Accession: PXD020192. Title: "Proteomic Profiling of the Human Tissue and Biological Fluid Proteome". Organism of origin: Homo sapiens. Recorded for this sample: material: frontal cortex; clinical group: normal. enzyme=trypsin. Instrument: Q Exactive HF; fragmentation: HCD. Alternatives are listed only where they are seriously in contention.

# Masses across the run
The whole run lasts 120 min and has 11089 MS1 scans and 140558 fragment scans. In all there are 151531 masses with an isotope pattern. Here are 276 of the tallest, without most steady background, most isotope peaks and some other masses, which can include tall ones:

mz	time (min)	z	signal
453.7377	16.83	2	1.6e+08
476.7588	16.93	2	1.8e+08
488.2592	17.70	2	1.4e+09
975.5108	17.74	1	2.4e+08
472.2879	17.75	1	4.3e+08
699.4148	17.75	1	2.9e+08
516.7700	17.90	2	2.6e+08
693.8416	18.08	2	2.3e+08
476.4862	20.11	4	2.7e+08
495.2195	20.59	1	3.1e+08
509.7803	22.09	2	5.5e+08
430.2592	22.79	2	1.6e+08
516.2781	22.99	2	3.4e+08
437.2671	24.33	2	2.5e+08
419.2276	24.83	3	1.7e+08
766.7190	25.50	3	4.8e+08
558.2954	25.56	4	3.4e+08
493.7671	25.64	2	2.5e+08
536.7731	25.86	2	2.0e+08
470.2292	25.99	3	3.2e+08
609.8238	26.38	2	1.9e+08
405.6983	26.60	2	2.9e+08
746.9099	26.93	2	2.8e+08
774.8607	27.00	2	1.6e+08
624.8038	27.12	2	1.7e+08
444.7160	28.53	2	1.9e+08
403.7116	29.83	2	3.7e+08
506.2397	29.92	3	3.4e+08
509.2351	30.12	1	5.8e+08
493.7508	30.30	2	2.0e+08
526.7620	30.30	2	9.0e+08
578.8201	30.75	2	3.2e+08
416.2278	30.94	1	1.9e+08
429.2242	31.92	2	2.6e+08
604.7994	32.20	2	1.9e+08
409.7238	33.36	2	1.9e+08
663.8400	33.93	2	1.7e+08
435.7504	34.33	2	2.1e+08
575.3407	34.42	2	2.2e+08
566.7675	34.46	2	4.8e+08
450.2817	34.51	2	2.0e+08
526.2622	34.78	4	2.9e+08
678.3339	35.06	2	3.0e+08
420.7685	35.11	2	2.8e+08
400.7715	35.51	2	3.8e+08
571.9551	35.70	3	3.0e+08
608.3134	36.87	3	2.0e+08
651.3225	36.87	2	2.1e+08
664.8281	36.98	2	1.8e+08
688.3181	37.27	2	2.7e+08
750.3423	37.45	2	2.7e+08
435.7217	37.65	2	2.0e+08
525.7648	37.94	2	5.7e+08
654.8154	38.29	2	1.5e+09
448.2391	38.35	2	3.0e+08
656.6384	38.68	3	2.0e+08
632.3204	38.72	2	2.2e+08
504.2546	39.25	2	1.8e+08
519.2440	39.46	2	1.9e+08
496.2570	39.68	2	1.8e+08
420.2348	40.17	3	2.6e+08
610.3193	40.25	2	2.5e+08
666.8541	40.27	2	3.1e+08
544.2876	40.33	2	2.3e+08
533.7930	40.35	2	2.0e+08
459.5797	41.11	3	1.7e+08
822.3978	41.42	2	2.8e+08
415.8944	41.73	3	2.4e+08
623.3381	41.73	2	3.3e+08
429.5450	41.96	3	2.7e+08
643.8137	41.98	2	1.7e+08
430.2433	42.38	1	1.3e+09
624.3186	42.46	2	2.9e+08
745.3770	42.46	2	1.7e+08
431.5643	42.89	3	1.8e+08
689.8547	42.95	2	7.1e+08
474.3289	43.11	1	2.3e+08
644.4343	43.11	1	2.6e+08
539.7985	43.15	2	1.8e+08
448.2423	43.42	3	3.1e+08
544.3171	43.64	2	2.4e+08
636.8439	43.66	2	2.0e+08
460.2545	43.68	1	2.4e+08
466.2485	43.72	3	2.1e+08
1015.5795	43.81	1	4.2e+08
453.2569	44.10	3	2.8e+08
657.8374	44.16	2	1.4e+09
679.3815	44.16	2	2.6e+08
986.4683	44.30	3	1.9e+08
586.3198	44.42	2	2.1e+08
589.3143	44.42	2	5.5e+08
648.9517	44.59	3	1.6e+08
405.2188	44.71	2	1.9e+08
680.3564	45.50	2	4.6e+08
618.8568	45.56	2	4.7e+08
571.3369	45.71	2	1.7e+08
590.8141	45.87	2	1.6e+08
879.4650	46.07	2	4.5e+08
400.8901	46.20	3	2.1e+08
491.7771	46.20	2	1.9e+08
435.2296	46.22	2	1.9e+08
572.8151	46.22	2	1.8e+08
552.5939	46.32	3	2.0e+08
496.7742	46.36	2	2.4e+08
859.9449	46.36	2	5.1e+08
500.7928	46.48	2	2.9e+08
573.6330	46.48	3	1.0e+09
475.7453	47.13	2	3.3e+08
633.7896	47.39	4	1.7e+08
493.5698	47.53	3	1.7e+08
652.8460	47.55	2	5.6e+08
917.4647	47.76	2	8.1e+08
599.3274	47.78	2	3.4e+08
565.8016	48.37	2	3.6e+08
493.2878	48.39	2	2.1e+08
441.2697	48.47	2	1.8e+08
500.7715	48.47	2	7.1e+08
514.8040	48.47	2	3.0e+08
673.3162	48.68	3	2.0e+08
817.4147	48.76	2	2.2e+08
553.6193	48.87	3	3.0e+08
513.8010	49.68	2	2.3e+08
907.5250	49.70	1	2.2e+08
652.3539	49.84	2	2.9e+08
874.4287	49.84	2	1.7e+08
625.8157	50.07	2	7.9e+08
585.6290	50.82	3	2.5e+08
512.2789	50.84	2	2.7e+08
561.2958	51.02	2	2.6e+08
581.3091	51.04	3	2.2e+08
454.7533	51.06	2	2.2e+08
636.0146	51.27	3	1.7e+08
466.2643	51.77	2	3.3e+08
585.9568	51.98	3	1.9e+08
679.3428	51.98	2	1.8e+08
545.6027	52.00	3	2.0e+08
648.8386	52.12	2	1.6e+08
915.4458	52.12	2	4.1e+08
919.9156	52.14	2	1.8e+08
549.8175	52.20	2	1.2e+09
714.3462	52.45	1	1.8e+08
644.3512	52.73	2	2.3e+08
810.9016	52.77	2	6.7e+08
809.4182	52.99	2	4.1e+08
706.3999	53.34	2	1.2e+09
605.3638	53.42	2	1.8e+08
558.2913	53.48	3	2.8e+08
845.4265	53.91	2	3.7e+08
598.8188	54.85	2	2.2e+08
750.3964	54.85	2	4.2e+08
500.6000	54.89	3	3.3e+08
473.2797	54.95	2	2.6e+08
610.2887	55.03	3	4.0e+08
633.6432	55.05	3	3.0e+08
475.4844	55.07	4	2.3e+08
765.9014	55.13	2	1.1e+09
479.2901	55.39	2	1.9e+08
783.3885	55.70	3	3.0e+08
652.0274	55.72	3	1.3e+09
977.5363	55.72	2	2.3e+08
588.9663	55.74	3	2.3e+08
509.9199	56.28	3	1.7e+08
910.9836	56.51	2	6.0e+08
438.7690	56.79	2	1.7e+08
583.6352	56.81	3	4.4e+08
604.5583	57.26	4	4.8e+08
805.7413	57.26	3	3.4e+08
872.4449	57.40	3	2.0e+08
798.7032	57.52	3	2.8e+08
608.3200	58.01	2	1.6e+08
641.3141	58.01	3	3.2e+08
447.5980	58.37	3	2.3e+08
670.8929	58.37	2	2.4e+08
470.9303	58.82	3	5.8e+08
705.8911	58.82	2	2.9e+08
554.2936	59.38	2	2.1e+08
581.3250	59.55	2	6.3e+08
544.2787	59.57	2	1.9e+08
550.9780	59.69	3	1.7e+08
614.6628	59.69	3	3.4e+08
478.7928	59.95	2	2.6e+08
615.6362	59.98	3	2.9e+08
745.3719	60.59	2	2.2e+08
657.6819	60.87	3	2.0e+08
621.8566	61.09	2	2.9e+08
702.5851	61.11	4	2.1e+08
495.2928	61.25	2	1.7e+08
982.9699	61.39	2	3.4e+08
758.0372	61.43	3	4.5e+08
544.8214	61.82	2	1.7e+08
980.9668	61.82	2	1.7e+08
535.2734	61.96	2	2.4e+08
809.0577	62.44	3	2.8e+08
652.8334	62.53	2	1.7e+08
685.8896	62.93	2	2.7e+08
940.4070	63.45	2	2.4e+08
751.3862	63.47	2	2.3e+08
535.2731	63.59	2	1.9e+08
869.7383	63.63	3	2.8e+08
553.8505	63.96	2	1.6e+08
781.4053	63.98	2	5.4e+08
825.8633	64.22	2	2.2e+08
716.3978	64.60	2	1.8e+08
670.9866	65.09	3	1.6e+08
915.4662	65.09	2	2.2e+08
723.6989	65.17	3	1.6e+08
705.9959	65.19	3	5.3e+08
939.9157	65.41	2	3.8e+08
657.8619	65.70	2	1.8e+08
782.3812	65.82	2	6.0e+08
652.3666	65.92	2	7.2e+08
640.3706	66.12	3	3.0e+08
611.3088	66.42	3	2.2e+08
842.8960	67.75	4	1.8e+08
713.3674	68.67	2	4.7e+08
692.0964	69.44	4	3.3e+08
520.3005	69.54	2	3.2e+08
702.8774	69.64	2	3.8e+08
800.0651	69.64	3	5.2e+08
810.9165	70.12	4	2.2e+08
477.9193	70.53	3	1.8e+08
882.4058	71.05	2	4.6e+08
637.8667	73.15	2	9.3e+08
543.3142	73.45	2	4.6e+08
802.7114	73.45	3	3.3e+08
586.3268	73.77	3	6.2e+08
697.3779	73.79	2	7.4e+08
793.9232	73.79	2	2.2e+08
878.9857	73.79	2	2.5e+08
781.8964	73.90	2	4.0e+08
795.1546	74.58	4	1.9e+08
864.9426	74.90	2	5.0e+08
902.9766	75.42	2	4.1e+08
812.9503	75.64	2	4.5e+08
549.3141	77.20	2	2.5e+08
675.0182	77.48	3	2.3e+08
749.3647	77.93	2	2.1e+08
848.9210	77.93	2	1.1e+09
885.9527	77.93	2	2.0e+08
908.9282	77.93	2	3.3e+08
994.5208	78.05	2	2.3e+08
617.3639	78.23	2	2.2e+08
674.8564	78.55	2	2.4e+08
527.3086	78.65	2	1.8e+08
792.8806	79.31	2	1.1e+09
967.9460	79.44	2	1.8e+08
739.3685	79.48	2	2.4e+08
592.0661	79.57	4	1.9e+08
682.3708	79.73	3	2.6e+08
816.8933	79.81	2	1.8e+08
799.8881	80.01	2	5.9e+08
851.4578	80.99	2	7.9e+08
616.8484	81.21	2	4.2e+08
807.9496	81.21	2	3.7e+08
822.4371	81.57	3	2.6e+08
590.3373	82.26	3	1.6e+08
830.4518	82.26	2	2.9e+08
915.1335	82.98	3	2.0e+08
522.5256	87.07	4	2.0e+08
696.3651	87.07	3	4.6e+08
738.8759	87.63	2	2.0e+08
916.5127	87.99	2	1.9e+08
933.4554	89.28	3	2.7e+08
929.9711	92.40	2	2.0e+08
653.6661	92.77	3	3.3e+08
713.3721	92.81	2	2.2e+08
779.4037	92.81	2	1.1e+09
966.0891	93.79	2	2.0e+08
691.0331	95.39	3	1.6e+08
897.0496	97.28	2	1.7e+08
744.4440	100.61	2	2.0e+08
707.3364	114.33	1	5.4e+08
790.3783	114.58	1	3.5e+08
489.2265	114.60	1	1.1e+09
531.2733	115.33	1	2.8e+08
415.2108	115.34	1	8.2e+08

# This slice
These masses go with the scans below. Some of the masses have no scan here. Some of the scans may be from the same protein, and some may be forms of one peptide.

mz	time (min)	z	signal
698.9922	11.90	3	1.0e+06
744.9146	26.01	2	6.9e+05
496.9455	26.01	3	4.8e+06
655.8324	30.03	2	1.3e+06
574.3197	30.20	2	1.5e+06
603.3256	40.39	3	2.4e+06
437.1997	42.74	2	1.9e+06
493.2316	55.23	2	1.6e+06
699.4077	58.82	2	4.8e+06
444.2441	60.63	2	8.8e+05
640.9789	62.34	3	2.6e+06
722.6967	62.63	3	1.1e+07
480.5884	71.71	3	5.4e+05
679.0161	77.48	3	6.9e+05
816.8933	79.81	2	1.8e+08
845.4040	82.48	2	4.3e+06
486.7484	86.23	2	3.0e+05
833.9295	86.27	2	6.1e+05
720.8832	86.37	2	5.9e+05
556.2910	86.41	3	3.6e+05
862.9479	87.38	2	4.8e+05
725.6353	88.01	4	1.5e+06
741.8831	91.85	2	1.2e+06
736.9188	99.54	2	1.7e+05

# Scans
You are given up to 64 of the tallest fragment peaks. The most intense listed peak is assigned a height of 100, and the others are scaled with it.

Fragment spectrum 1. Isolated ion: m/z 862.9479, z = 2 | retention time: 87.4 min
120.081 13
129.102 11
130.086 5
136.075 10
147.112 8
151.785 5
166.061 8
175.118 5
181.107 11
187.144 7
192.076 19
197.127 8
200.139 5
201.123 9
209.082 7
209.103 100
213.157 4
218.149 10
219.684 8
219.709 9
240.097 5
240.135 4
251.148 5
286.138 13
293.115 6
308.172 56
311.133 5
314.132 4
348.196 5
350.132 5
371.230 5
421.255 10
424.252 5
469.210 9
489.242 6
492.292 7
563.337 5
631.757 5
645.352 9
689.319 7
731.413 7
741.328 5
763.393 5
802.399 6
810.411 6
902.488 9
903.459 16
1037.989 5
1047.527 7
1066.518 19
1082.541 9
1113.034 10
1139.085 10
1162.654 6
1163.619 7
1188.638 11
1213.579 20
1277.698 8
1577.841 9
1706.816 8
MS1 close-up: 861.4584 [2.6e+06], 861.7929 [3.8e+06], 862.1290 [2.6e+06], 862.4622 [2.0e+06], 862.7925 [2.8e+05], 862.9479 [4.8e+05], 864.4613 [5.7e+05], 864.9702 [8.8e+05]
Matches:
  LGDLLFYTIAEGQER: 99%
Identified fragments: 120.08 = immonium F | 136.08 = immonium Y | 175.12 = y1 | 286.14 = b3 | 489.24 = y4 | 689.32 = y6 | 802.40 = y7 | 903.46 = y8 | 1066.52 = y9 | 1213.58 = y10

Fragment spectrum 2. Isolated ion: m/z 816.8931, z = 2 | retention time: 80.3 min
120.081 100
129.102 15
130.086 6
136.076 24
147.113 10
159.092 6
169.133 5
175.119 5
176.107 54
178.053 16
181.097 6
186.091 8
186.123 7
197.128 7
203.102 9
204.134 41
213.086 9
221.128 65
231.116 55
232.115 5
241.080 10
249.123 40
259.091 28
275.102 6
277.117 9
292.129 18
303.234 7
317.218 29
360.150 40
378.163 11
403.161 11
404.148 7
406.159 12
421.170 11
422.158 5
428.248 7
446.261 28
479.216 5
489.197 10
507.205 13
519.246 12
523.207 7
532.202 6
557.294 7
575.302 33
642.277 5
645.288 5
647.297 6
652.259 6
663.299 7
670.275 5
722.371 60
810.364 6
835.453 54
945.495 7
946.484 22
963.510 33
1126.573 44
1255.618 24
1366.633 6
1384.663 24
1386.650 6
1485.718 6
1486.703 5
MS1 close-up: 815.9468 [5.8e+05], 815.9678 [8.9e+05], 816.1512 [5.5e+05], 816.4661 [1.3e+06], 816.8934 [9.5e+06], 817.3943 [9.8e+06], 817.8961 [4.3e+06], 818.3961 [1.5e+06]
Matches:
  FTEEYQLFEELGK: 99%
Identified fragments: 120.08 = immonium F | 129.10 = y1-H2O | 130.09 = y1-NH3 | 136.08 = immonium Y | 147.11 = y1 | 186.12 = y2-H2O | 204.13 = y2 | 221.13 = a2 | 231.12 = b2-H2O | 241.08 = int(EE-H2O) | 249.12 = b2 | 259.09 = int(EE) | 277.12 = int(FE) | 292.13 = int(YQ) | 317.22 = y3 | 360.15 = b3-H2O | 378.16 = b3 | 403.16 = int(EYQ-H2O) | 406.16 = int(FEE) | 421.17 = int(EYQ) | 422.16 = int(EEY) | 428.25 = y4-H2O | 446.26 = y4 | 479.22 = a4 | 489.20 = b4-H2O | 507.21 = b4 | 519.25 = int(LFEE) | 557.29 = y5-H2O | 575.30 = y5 | 642.28 = a5 | 652.26 = b5-H2O | 670.28 = b5 | 722.37 = y6 | 835.45 = y7 | 945.50 = y8-H2O | 946.48 = y8-NH3 | 963.51 = y8 | 1126.57 = y9 | 1255.62 = y10 | 1384.66 = y11 | 1485.72 = y12

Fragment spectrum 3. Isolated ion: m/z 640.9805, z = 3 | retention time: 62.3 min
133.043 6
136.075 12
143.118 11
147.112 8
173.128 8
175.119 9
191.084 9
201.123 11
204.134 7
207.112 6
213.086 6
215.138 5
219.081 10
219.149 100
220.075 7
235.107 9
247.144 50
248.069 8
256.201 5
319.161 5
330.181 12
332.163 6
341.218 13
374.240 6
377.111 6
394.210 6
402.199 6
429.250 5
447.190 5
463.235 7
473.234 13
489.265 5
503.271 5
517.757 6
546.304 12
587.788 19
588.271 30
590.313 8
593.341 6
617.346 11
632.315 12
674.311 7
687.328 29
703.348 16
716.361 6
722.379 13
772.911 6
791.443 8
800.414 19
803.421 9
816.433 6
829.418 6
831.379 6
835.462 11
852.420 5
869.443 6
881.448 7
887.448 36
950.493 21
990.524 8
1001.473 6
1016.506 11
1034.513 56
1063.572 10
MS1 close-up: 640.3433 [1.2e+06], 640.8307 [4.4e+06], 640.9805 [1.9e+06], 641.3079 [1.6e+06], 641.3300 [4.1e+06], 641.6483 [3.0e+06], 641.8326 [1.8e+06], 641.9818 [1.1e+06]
Matches:
  C(cam)SELEEELKNVTN(deam)NLK: 85%
Identified fragments: 133.04 = a1 | 147.11 = y1 | 220.08 = a2 | 248.07 = b2 | 374.24 = y3 | 377.11 = b3 | 489.27 = y4 | 590.31 = y5 | 772.91 = y13^2 | 803.42 = y7

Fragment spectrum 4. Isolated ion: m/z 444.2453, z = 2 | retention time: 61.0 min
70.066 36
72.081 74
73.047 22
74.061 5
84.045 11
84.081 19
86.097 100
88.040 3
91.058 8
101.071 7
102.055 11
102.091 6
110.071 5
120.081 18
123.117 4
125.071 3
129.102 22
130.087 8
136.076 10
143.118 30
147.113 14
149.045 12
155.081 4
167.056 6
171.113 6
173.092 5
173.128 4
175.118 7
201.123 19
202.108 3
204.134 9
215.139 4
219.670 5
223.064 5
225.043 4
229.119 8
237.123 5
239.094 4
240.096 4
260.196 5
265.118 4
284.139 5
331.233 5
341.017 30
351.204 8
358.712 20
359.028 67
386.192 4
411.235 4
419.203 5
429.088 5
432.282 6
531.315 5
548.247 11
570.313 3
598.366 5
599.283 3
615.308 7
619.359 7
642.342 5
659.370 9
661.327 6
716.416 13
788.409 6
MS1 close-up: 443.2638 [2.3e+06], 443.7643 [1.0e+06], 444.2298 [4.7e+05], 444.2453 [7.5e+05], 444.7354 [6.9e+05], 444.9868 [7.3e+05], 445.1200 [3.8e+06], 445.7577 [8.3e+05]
Matches:
  VEQAEALK: 85%
Identified fragments: 72.08 = immonium V | 84.05 = immonium E-H2O | 84.08 = immonium K-NH3 | 86.10 = immonium L/I | 101.07 = immonium Q | 102.06 = immonium E | 129.10 = y1-H2O | 130.09 = y1-NH3 | 147.11 = y1 | 201.12 = a2 | 229.12 = b2 | 260.20 = y2 | 331.23 = y3 | 531.32 = y5 | 642.34 = y6-NH3 | 659.37 = y6 | 788.41 = y7

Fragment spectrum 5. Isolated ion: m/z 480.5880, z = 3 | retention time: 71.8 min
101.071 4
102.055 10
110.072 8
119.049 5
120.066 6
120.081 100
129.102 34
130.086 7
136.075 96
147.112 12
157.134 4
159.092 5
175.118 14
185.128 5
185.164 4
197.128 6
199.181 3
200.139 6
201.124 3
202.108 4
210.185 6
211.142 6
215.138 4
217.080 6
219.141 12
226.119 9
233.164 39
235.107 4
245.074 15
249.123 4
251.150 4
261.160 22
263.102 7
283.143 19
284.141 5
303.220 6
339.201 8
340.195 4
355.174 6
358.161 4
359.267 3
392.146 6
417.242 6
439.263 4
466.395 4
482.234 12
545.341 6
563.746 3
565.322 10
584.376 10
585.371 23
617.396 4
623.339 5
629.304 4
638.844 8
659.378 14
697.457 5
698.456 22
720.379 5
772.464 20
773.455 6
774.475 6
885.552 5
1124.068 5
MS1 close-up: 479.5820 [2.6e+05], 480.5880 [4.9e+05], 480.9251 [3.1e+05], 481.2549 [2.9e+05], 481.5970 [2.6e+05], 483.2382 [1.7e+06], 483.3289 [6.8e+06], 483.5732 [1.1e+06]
Matches:
  YFDEILNKLER: 99%
Identified fragments: 102.06 = immonium E | 120.08 = immonium F | 136.08 = immonium Y | 175.12 = y1 | 217.08 = int(DE-CO) | 235.11 = int(FD-CO) | 245.07 = int(DE) | 263.10 = int(FD) | 283.14 = a2 | 358.16 = int(DEI) | 392.15 = int(FDE) | 417.24 = y3 | 545.34 = y4 | 565.32 = y9^2 | 638.84 = y10^2 | 659.38 = y5 | 720.38 = prec^2 | 772.46 = y6 | 885.55 = y7

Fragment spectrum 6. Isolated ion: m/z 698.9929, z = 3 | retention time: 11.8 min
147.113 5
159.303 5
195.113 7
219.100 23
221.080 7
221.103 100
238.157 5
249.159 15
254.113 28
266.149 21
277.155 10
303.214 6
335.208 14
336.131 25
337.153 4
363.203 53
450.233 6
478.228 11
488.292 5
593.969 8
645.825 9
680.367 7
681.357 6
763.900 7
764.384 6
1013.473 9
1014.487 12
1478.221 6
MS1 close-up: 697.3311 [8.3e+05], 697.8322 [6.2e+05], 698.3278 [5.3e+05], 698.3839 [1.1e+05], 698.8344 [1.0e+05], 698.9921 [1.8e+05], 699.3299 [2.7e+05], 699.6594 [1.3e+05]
Matches: no reliable match

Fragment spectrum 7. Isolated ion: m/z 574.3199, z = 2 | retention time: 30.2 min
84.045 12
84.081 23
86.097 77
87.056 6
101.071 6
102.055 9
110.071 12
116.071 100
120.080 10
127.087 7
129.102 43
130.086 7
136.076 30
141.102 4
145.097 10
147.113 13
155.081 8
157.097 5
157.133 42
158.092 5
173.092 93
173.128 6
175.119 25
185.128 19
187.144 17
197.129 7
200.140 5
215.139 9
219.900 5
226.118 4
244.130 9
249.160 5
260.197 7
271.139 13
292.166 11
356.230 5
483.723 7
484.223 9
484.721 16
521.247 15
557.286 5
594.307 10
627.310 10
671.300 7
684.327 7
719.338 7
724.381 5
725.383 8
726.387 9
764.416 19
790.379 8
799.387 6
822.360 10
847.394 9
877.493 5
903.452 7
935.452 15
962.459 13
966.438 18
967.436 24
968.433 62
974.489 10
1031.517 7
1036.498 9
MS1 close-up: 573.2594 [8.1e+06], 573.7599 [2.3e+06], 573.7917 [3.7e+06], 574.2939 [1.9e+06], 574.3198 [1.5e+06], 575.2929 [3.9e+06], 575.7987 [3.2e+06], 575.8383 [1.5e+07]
Matches:
  VGNLGISGTTTK: 80%
Identified fragments: 84.08 = immonium K-NH3 | 86.10 = immonium L/I | 87.06 = immonium N | 129.10 = a2 | 130.09 = y1-NH3 | 147.11 = y1 | 157.10 = b2 | 271.14 = b3 | 594.31 = y6 | 764.42 = y8 | 877.49 = y9

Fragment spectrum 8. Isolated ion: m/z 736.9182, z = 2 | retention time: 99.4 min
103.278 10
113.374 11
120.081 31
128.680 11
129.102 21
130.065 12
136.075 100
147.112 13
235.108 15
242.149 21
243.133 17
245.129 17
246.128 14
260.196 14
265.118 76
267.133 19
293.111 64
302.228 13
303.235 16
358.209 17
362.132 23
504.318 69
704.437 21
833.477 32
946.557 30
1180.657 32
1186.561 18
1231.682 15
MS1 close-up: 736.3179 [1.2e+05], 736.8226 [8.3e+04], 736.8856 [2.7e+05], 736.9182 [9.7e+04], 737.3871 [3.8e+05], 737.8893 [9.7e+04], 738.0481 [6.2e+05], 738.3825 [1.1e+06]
Matches: none found

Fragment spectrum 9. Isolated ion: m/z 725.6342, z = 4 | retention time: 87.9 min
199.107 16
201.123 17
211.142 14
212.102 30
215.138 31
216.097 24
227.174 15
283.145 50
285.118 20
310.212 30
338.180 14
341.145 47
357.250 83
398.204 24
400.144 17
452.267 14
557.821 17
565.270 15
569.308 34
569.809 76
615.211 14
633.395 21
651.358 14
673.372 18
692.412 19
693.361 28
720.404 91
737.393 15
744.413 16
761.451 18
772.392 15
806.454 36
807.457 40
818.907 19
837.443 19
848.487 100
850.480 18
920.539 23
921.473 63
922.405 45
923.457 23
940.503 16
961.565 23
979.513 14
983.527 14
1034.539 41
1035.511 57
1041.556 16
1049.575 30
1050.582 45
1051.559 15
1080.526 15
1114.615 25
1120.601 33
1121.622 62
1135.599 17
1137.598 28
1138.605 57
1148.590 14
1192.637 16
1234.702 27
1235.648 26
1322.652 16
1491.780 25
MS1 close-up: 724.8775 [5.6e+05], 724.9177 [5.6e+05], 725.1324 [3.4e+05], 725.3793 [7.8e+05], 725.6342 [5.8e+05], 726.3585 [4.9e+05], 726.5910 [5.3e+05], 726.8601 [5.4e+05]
Matches: unidentified

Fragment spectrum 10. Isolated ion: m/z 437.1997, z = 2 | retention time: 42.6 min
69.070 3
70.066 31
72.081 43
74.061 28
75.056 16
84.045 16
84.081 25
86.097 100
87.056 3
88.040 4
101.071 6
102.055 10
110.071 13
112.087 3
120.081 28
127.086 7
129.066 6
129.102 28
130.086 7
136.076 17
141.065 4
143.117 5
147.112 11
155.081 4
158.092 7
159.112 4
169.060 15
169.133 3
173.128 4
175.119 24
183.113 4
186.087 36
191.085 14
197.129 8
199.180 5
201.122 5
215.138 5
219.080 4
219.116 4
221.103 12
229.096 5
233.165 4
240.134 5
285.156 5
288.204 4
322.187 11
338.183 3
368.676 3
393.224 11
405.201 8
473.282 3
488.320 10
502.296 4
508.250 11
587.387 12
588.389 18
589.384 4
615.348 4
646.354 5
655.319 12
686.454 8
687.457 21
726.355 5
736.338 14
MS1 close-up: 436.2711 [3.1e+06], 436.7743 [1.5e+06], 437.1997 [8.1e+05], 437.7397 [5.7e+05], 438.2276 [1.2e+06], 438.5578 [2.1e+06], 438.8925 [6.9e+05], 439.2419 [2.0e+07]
Matches:
  M(ox)AFDFAR: 85%
Identified fragments: 88.04 = immonium D | 112.09 = immonium R-NH3 | 120.08 = immonium F | 155.08 = b2-CH4SO | 158.09 = y1-NH3 | 175.12 = y1 | 191.09 = a2 | 219.08 = b2 | 393.22 = y3 | 405.20 = prec-CH4SO^2 | 508.25 = y4 | 655.32 = y5 | 726.36 = y6

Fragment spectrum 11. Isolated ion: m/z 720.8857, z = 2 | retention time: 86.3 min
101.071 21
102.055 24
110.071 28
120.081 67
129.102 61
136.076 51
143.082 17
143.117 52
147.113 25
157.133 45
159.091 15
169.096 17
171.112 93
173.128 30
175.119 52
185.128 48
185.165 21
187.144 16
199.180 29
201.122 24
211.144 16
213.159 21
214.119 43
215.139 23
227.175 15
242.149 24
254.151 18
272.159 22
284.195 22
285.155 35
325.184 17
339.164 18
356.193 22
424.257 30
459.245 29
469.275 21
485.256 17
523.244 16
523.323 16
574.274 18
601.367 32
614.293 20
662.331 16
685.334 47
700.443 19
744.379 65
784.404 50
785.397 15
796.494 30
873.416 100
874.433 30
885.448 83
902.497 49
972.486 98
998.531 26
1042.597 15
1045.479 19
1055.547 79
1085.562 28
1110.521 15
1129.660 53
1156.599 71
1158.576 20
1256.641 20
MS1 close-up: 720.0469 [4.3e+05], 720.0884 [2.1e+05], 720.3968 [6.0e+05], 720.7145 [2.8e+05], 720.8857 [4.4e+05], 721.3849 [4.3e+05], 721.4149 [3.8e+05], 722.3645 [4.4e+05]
Matches:
  ALGNLVEGLDFHR: 99%
Identified fragments: 102.06 = immonium E | 110.07 = immonium H | 120.08 = immonium F | 157.13 = a2 | 175.12 = y1 | 185.13 = b2 | 242.15 = b3 | 285.16 = int(LGN) | 339.16 = b4-NH3 | 356.19 = b4 | 459.25 = y3 | 469.28 = b5 | 574.27 = y4 | 744.38 = y6 | 873.42 = y7 | 972.49 = y8 | 1085.56 = y9 | 1256.64 = y11

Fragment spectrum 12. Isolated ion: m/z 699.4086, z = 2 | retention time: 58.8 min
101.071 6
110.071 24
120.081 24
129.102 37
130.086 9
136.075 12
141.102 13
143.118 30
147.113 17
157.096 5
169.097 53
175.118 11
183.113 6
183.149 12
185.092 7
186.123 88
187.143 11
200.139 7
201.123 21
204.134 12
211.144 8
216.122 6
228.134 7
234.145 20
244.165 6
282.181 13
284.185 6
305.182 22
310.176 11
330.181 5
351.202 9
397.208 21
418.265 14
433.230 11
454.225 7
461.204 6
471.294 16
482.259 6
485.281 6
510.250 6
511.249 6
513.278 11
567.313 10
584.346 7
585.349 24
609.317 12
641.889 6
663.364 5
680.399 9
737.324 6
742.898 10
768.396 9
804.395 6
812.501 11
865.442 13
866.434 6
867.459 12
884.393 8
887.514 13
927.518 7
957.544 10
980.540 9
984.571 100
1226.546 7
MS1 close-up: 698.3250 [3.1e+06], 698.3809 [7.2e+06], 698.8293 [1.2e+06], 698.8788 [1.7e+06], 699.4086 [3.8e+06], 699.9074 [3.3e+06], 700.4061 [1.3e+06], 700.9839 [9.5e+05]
Matches:
  DLK(cam)PENLLLASK: 75%
Identified fragments: 129.10 = y1-H2O | 130.09 = y1-NH3 | 147.11 = y1 | 201.12 = a2 | 234.15 = y2 | 305.18 = y3 | 397.21 = b3-NH3 | 418.27 = y4 | 482.26 = b8-NH3^2 | 567.31 = int(PENLL) | 585.35 = y10^2 | 641.89 = y11^2 | 680.40 = int(PENLLL) | 867.46 = b7 | 887.51 = y8 | 980.54 = b8 | 984.57 = y9

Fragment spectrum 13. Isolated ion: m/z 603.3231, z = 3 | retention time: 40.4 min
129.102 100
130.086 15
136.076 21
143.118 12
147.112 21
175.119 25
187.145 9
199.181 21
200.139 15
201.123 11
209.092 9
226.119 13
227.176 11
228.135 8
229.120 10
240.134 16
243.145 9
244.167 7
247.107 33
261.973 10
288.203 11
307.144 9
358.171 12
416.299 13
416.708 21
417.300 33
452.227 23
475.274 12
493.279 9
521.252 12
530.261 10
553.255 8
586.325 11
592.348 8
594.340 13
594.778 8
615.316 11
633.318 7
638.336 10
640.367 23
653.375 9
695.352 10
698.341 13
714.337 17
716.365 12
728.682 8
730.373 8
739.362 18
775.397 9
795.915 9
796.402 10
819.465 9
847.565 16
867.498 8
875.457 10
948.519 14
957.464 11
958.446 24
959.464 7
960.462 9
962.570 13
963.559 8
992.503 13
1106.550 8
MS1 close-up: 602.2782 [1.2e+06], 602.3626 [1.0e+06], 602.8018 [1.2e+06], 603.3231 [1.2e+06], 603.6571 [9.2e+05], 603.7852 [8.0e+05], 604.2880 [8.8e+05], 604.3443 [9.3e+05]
Matches:
  NKQDLDINNITTYKK: 90%
Identified fragments: 129.10 = y1-H2O | 130.09 = y1-NH3 | 136.08 = immonium Y | 147.11 = y1 | 226.12 = b2-NH3 | 243.15 = b2 | 640.37 = y5 | 714.34 = b6 | 867.50 = y7

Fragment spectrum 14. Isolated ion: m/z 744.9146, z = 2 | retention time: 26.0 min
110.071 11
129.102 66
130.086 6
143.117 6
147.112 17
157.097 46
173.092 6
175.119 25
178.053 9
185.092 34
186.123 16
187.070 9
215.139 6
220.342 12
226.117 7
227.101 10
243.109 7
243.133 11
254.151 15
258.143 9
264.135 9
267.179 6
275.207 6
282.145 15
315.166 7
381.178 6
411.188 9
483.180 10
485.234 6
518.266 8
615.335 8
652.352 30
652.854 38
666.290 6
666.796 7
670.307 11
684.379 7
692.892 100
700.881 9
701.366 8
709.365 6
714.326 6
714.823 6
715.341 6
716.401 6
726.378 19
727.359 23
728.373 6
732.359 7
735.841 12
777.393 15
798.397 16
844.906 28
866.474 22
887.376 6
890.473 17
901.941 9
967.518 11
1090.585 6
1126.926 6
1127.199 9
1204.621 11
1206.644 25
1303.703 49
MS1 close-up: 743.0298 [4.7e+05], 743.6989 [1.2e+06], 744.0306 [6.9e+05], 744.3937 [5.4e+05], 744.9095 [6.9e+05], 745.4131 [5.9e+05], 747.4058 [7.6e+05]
Matches:
  GKVNSIIIDNC(cam)KK: 99%
Identified fragments: 129.10 = y1-H2O | 130.09 = y1-NH3 | 147.11 = y1 | 186.12 = b2 | 267.18 = b3-H2O | 275.21 = y2 | 652.35 = y11^2 | 652.85 = y11^2 isotope | 716.40 = y12^2 | 777.39 = y6 | 890.47 = y7 | 1090.59 = y9 | 1204.62 = y10 | 1303.70 = y11

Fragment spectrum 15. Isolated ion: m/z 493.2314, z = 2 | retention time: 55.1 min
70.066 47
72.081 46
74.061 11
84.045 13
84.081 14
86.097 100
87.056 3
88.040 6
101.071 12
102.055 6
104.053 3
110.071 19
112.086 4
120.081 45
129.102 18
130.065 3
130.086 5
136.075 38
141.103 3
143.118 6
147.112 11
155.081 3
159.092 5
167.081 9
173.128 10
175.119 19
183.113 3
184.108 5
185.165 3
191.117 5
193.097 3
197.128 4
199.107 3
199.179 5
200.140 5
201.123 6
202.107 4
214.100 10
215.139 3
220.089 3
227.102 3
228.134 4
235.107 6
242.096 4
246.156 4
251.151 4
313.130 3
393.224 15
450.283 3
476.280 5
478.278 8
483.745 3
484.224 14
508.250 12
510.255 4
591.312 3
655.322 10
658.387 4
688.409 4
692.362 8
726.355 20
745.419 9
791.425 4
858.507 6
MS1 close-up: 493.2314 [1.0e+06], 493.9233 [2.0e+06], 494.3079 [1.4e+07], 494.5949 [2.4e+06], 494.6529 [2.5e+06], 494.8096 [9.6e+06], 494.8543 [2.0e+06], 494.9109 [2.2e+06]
Relative to scan 10, the neutral mass is about 112.06 Da heavier. Recurring here: that scan's y1, y3, y4, y5 and y6.
Matches:
  QMAFDFAR: 99%
Identified fragments: 84.05 = immonium Q-NH3 | 88.04 = immonium D | 101.07 = a1 | 104.05 = immonium M | 112.09 = immonium R-NH3 | 120.08 = immonium F | 175.12 = y1 | 242.10 = b2-H2O | 246.16 = y2 | 313.13 = b3-H2O | 393.22 = y3 | 484.22 = prec-H2O^2 | 508.25 = y4 | 655.32 = y5 | 726.36 = y6

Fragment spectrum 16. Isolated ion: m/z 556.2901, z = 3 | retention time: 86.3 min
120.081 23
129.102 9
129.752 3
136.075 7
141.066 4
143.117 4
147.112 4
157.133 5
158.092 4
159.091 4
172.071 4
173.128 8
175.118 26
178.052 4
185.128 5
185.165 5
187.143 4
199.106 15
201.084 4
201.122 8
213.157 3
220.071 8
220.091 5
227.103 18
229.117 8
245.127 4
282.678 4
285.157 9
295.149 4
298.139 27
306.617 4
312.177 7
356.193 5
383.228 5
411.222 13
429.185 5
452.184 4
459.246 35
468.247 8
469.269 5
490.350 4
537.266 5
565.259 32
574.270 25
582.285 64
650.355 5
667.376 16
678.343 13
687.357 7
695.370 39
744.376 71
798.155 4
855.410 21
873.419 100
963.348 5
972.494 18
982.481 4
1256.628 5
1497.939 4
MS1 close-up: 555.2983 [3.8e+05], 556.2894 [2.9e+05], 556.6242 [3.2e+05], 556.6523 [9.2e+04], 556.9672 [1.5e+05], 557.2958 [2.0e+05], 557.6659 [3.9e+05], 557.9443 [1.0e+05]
Against scan 11, the neutral mass is about 226.09 Da heavier. Recurring here: scan 11's y1, y3, y4, y6, y7, y8 and y11. Shifted by that mass: that scan's b2 to 411.22 (b4 here), b3 to 468.25 (b5 here), b4 to 582.29 (b6 here), b5 to 695.37 (b7 here).
Matches:
  PEALGNLVEGLDFHR: 99%
Identified fragments: 120.08 = immonium F | 157.13 = int(AL-CO) | 158.09 = y1-NH3 | 172.07 = int(GN) | 175.12 = y1 | 185.13 = int(AL) | 185.17 = int(LV-CO) | 199.11 = a2 | 201.08 = int(EA) | 201.12 = int(VE-CO) | 213.16 = int(LV) | 227.10 = b2 | 229.12 = int(VE) | 285.16 = int(LGN) | 295.15 = y2-NH3 | 298.14 = b3 | 312.18 = y2 | 356.19 = int(ALGN) | 383.23 = a4 | 411.22 = b4 | 459.25 = y3 | 468.25 = b5 | 565.26 = b6-NH3 | 574.27 = y4 | 582.29 = b6 | 667.38 = a7 | 678.34 = b7-NH3 | 687.36 = y5 | 695.37 = b7 | 744.38 = y6 | 855.41 = y7-H2O | 873.42 = y7 | 972.49 = y8 | 1256.63 = y11

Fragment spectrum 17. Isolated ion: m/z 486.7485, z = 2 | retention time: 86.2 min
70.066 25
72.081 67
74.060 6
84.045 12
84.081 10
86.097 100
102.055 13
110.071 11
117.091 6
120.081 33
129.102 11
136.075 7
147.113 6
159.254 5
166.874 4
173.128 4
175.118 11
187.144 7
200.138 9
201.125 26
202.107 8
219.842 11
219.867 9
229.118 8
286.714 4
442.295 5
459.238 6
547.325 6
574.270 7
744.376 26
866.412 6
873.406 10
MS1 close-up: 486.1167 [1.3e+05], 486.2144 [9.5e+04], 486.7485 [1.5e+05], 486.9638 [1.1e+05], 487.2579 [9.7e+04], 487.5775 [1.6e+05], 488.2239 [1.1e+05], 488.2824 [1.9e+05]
Against scan 11, the neutral mass is about 468.27 Da lighter. Shared peaks include scan 11's y1, y3, y4, y6 and y7.
Matches:
  VEGLDFHR: 95%
Identified fragments: 72.08 = immonium V | 84.05 = immonium E-H2O | 86.10 = immonium L/I | 102.06 = immonium E | 110.07 = immonium H | 120.08 = immonium F | 175.12 = y1 | 201.13 = a2 | 229.12 = b2 | 459.24 = y3 | 574.27 = y4 | 744.38 = y6 | 873.41 = y7

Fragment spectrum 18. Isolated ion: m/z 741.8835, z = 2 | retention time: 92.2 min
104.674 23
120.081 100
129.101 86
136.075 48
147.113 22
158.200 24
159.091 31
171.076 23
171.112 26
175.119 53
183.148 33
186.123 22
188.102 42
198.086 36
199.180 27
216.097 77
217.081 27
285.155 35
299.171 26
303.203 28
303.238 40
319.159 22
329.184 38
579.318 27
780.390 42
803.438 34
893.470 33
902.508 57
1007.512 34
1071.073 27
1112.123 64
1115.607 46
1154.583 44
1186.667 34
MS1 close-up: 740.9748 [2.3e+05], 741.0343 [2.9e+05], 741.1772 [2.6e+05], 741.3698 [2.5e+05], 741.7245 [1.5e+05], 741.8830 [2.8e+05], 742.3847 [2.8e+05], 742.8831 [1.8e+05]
Matches:
  NTLFNLSNFLD(cam)K: 90%
Identified fragments: 120.08 = immonium F | 129.10 = y1-H2O | 147.11 = y1 | 188.10 = a2 | 198.09 = b2-H2O | 216.10 = b2 | 319.16 = y2 | 329.18 = b3 | 579.32 = y4 | 780.39 = y6 | 893.47 = y7 | 1007.51 = y8 | 1154.58 = y9

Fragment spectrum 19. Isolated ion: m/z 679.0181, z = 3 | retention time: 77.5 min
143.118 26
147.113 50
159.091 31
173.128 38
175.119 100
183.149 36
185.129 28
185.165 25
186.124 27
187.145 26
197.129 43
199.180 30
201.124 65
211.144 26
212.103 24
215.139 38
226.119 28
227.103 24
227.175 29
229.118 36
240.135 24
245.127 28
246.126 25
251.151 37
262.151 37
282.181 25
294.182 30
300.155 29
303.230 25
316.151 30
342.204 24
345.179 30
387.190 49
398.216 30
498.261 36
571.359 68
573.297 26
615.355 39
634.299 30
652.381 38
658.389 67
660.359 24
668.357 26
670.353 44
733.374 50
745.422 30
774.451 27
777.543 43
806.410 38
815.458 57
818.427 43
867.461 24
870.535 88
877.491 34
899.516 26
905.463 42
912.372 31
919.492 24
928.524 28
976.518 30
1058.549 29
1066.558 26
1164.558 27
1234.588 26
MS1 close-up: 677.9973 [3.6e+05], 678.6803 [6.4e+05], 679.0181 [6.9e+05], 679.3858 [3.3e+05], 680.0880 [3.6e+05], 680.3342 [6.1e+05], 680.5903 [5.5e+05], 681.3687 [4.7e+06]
Matches:
  SGSIVELIAGGGSSC(cam)SPVLSR picked at isotope +2: 90%
Identified fragments: 175.12 = y1 | 245.13 = y2-NH3 | 262.15 = y2 | 342.20 = int(IVE) | 345.18 = b4 | 571.36 = y5 | 573.30 = b6 | 658.39 = y6 | 668.36 = b7-H2O | 818.43 = y7 | 905.46 = y8 | 1234.59 = y13

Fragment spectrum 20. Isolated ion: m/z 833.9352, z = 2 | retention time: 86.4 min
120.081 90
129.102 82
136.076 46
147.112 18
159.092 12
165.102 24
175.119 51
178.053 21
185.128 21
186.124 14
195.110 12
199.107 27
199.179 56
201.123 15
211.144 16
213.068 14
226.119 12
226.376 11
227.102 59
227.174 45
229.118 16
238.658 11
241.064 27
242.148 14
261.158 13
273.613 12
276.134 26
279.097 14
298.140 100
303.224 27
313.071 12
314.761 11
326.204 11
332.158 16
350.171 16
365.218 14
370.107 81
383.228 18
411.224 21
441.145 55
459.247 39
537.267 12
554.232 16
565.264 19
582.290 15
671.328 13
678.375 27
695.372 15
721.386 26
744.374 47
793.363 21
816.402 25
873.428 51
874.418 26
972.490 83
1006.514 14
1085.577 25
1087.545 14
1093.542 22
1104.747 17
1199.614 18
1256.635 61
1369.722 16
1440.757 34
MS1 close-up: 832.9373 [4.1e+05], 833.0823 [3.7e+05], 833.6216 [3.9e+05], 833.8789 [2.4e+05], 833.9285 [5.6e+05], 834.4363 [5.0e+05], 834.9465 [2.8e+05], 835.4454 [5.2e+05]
Same neutral mass as scan 16, in a different charge state and at about the same time. Recurring here: scan 16's b6, b7, y1, y3, y6, y7, y8 and y11.
Matches:
  PEALGNLVEGLDFHR: 99%
Identified fragments: 120.08 = immonium F | 175.12 = y1 | 185.13 = int(AL) | 199.11 = a2 | 201.12 = int(VE-CO) | 227.10 = b2 | 229.12 = int(VE) | 242.15 = int(ALG) | 298.14 = b3 | 383.23 = a4 | 411.22 = b4 | 459.25 = y3 | 565.26 = b6-NH3 | 582.29 = b6 | 695.37 = b7 | 744.37 = y6 | 873.43 = y7 | 972.49 = y8 | 1085.58 = y9 | 1199.61 = y10 | 1256.64 = y11 | 1369.72 = y12 | 1440.76 = y13

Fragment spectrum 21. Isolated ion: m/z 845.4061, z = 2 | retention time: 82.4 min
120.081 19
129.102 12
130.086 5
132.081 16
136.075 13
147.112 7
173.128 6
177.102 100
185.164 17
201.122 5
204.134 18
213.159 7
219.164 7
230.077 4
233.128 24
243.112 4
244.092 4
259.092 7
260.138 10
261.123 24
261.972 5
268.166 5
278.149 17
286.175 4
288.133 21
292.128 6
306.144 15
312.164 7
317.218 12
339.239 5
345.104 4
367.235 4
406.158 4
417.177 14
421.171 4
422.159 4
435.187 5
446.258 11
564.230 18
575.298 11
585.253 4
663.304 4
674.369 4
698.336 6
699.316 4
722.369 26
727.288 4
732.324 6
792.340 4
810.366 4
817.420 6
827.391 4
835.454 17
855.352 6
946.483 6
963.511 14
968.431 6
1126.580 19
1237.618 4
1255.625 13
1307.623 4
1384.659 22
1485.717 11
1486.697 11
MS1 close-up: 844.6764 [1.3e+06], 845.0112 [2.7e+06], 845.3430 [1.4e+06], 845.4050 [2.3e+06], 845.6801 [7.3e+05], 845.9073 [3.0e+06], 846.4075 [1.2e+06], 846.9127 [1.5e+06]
Against scan 2, the neutral mass is about 57.03 Da heavier. Recurring here: scan 2's y5, y6, y7, y8, y9, y10, y11 and y12. Shifted by that mass: that scan's b2 to 306.14, b3 to 435.19, b4 to 564.23, b5 to 727.29.
Matches:
  (cam)-FTEEYQLFEELGK: 85%
Identified fragments: 120.08 = immonium F | 129.10 = y1-H2O | 130.09 = y1-NH3 | 136.08 = immonium Y | 147.11 = y1 | 177.10 = a1 | 204.13 = y2 | 259.09 = int(EE) | 278.15 = a2 | 288.13 = b2-H2O | 292.13 = int(YQ) | 306.14 = b2 | 317.22 = y3 | 406.16 = int(FEE) | 417.18 = b3-H2O | 421.17 = int(EYQ) | 435.19 = b3 | 446.26 = y4 | 564.23 = b4 | 575.30 = y5 | 722.37 = y6 | 727.29 = b5 | 835.45 = y7 | 855.35 = b6 | 946.48 = y8-NH3 | 963.51 = y8 | 968.43 = b7 | 1126.58 = y9 | 1237.62 = y10-H2O | 1255.63 = y10 | 1384.66 = y11 | 1485.72 = y12

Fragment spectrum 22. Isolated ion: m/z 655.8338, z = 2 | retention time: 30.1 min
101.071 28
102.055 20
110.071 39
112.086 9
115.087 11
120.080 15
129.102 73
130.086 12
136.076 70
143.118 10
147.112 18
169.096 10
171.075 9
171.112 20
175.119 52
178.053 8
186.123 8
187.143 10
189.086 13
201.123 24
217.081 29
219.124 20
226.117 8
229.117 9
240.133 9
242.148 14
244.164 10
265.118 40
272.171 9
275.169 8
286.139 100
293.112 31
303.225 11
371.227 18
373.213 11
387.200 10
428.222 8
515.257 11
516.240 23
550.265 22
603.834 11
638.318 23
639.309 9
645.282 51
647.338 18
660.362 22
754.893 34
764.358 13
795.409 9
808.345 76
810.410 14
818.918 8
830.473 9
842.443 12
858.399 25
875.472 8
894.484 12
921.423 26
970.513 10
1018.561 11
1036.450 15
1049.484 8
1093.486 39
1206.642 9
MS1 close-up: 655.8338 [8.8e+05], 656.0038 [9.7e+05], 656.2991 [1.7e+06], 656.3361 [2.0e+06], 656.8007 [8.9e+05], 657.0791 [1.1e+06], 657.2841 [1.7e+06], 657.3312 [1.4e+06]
Matches:
  STNNVERHTPR: 98%
Identified fragments: 102.06 = immonium E | 110.07 = immonium H | 112.09 = immonium R-NH3 | 171.08 = b2-H2O | 175.12 = y1 | 189.09 = b2 | 272.17 = y2 | 373.21 = y3 | 516.24 = b5 | 645.28 = b6 | 795.41 = y6 | 894.48 = y7 | 921.42 = b8-NH3

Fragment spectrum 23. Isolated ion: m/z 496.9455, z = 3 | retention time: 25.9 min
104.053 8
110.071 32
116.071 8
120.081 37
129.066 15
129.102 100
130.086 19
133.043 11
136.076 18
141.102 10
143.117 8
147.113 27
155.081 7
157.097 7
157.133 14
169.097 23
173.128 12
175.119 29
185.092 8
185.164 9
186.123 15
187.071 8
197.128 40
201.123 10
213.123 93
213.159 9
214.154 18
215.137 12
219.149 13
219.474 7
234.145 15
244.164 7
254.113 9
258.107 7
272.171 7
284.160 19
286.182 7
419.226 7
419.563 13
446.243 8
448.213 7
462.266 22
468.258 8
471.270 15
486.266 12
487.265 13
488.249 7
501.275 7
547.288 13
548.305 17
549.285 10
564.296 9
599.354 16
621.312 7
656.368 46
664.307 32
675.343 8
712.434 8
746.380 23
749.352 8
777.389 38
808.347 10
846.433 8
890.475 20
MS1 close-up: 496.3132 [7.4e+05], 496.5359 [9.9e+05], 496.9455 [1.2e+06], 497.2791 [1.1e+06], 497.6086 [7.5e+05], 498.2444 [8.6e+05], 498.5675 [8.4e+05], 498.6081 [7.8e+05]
Same neutral mass as scan 14, at another charge and at about the same time. The peaks in common include scan 14's b2, y1, y6 and y7.
Matches:
  GKVNSIIIDNC(cam)KK: 99%
Identified fragments: 129.10 = y1-H2O | 130.09 = y1-NH3 | 133.04 = immonium C(cam) | 147.11 = y1 | 169.10 = b2-NH3 | 186.12 = b2 | 462.27 = b9-NH3^2 | 468.26 = b5-H2O | 486.27 = b5 | 549.29 = y4 | 599.35 = b6 | 664.31 = y5 | 712.43 = b7 | 777.39 = y6 | 890.48 = y7

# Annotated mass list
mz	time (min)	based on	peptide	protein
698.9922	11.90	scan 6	unknown	-
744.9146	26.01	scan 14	GKVNSIIIDNC(cam)KK	CAP2
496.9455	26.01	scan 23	GKVNSIIIDNC(cam)KK	CAP2
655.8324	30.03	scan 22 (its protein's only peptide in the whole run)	STNNVERHTPR	ARHGAP29 (rests on one peptide)
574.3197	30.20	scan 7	VGNLGISGTTTK (uncertain)	SNAP91, if the peptide is right
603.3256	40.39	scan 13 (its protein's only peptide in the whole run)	NKQDLDINNITTYKK	CALB1 (rests on one peptide)
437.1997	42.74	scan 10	M(ox)AFDFAR	SNAP91
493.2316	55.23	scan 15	QMAFDFAR	SNAP91
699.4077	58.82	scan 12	DLK(cam)PENLLLASK (uncertain)	CAMK2A (or a close relative), if the peptide is right
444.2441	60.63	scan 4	VEQAEALK	PRDX5
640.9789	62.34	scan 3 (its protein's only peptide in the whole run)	C(cam)SELEEELKNVTN(deam)NLK	TPM3 (rests on one peptide)
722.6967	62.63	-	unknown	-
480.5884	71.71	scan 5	YFDEILNKLER	PLXNC1
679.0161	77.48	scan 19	SGSIVELIAGGGSSC(cam)SPVLSR picked at isotope +2	HTT
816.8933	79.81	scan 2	FTEEYQLFEELGK	CAMK2A
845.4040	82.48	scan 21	(cam)-FTEEYQLFEELGK	CAMK2A
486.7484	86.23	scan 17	VEGLDFHR	CAMK2A
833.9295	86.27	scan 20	PEALGNLVEGLDFHR	CAMK2A
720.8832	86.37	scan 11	ALGNLVEGLDFHR	CAMK2A
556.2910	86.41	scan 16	PEALGNLVEGLDFHR	CAMK2A
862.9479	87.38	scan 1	LGDLLFYTIAEGQER	GLS2
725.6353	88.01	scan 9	unknown	-
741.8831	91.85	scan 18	NTLFNLSNFLD(cam)K	SNAP91 (or a close relative)
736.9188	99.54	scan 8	unknown	-

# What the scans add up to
- Scans 2, 11, 16, 17, 20 and 21: 4 peptides of Calcium/calmodulin-dependent protein kinase type II subunit alpha (CAMK2A, Q9UQM7). These scans cover residues 9-21 and 382-396 of its 478 residues. Scan 12 may belong here too.
- Scans 10, 15 and 18: 3 peptides of Clathrin coat assembly protein AP180 (SNAP91, O60641). These scans cover residues 101-112 and 140-147 of its 907 residues. 1 of the peptides could also come from a close relative. Scan 7 may belong here too.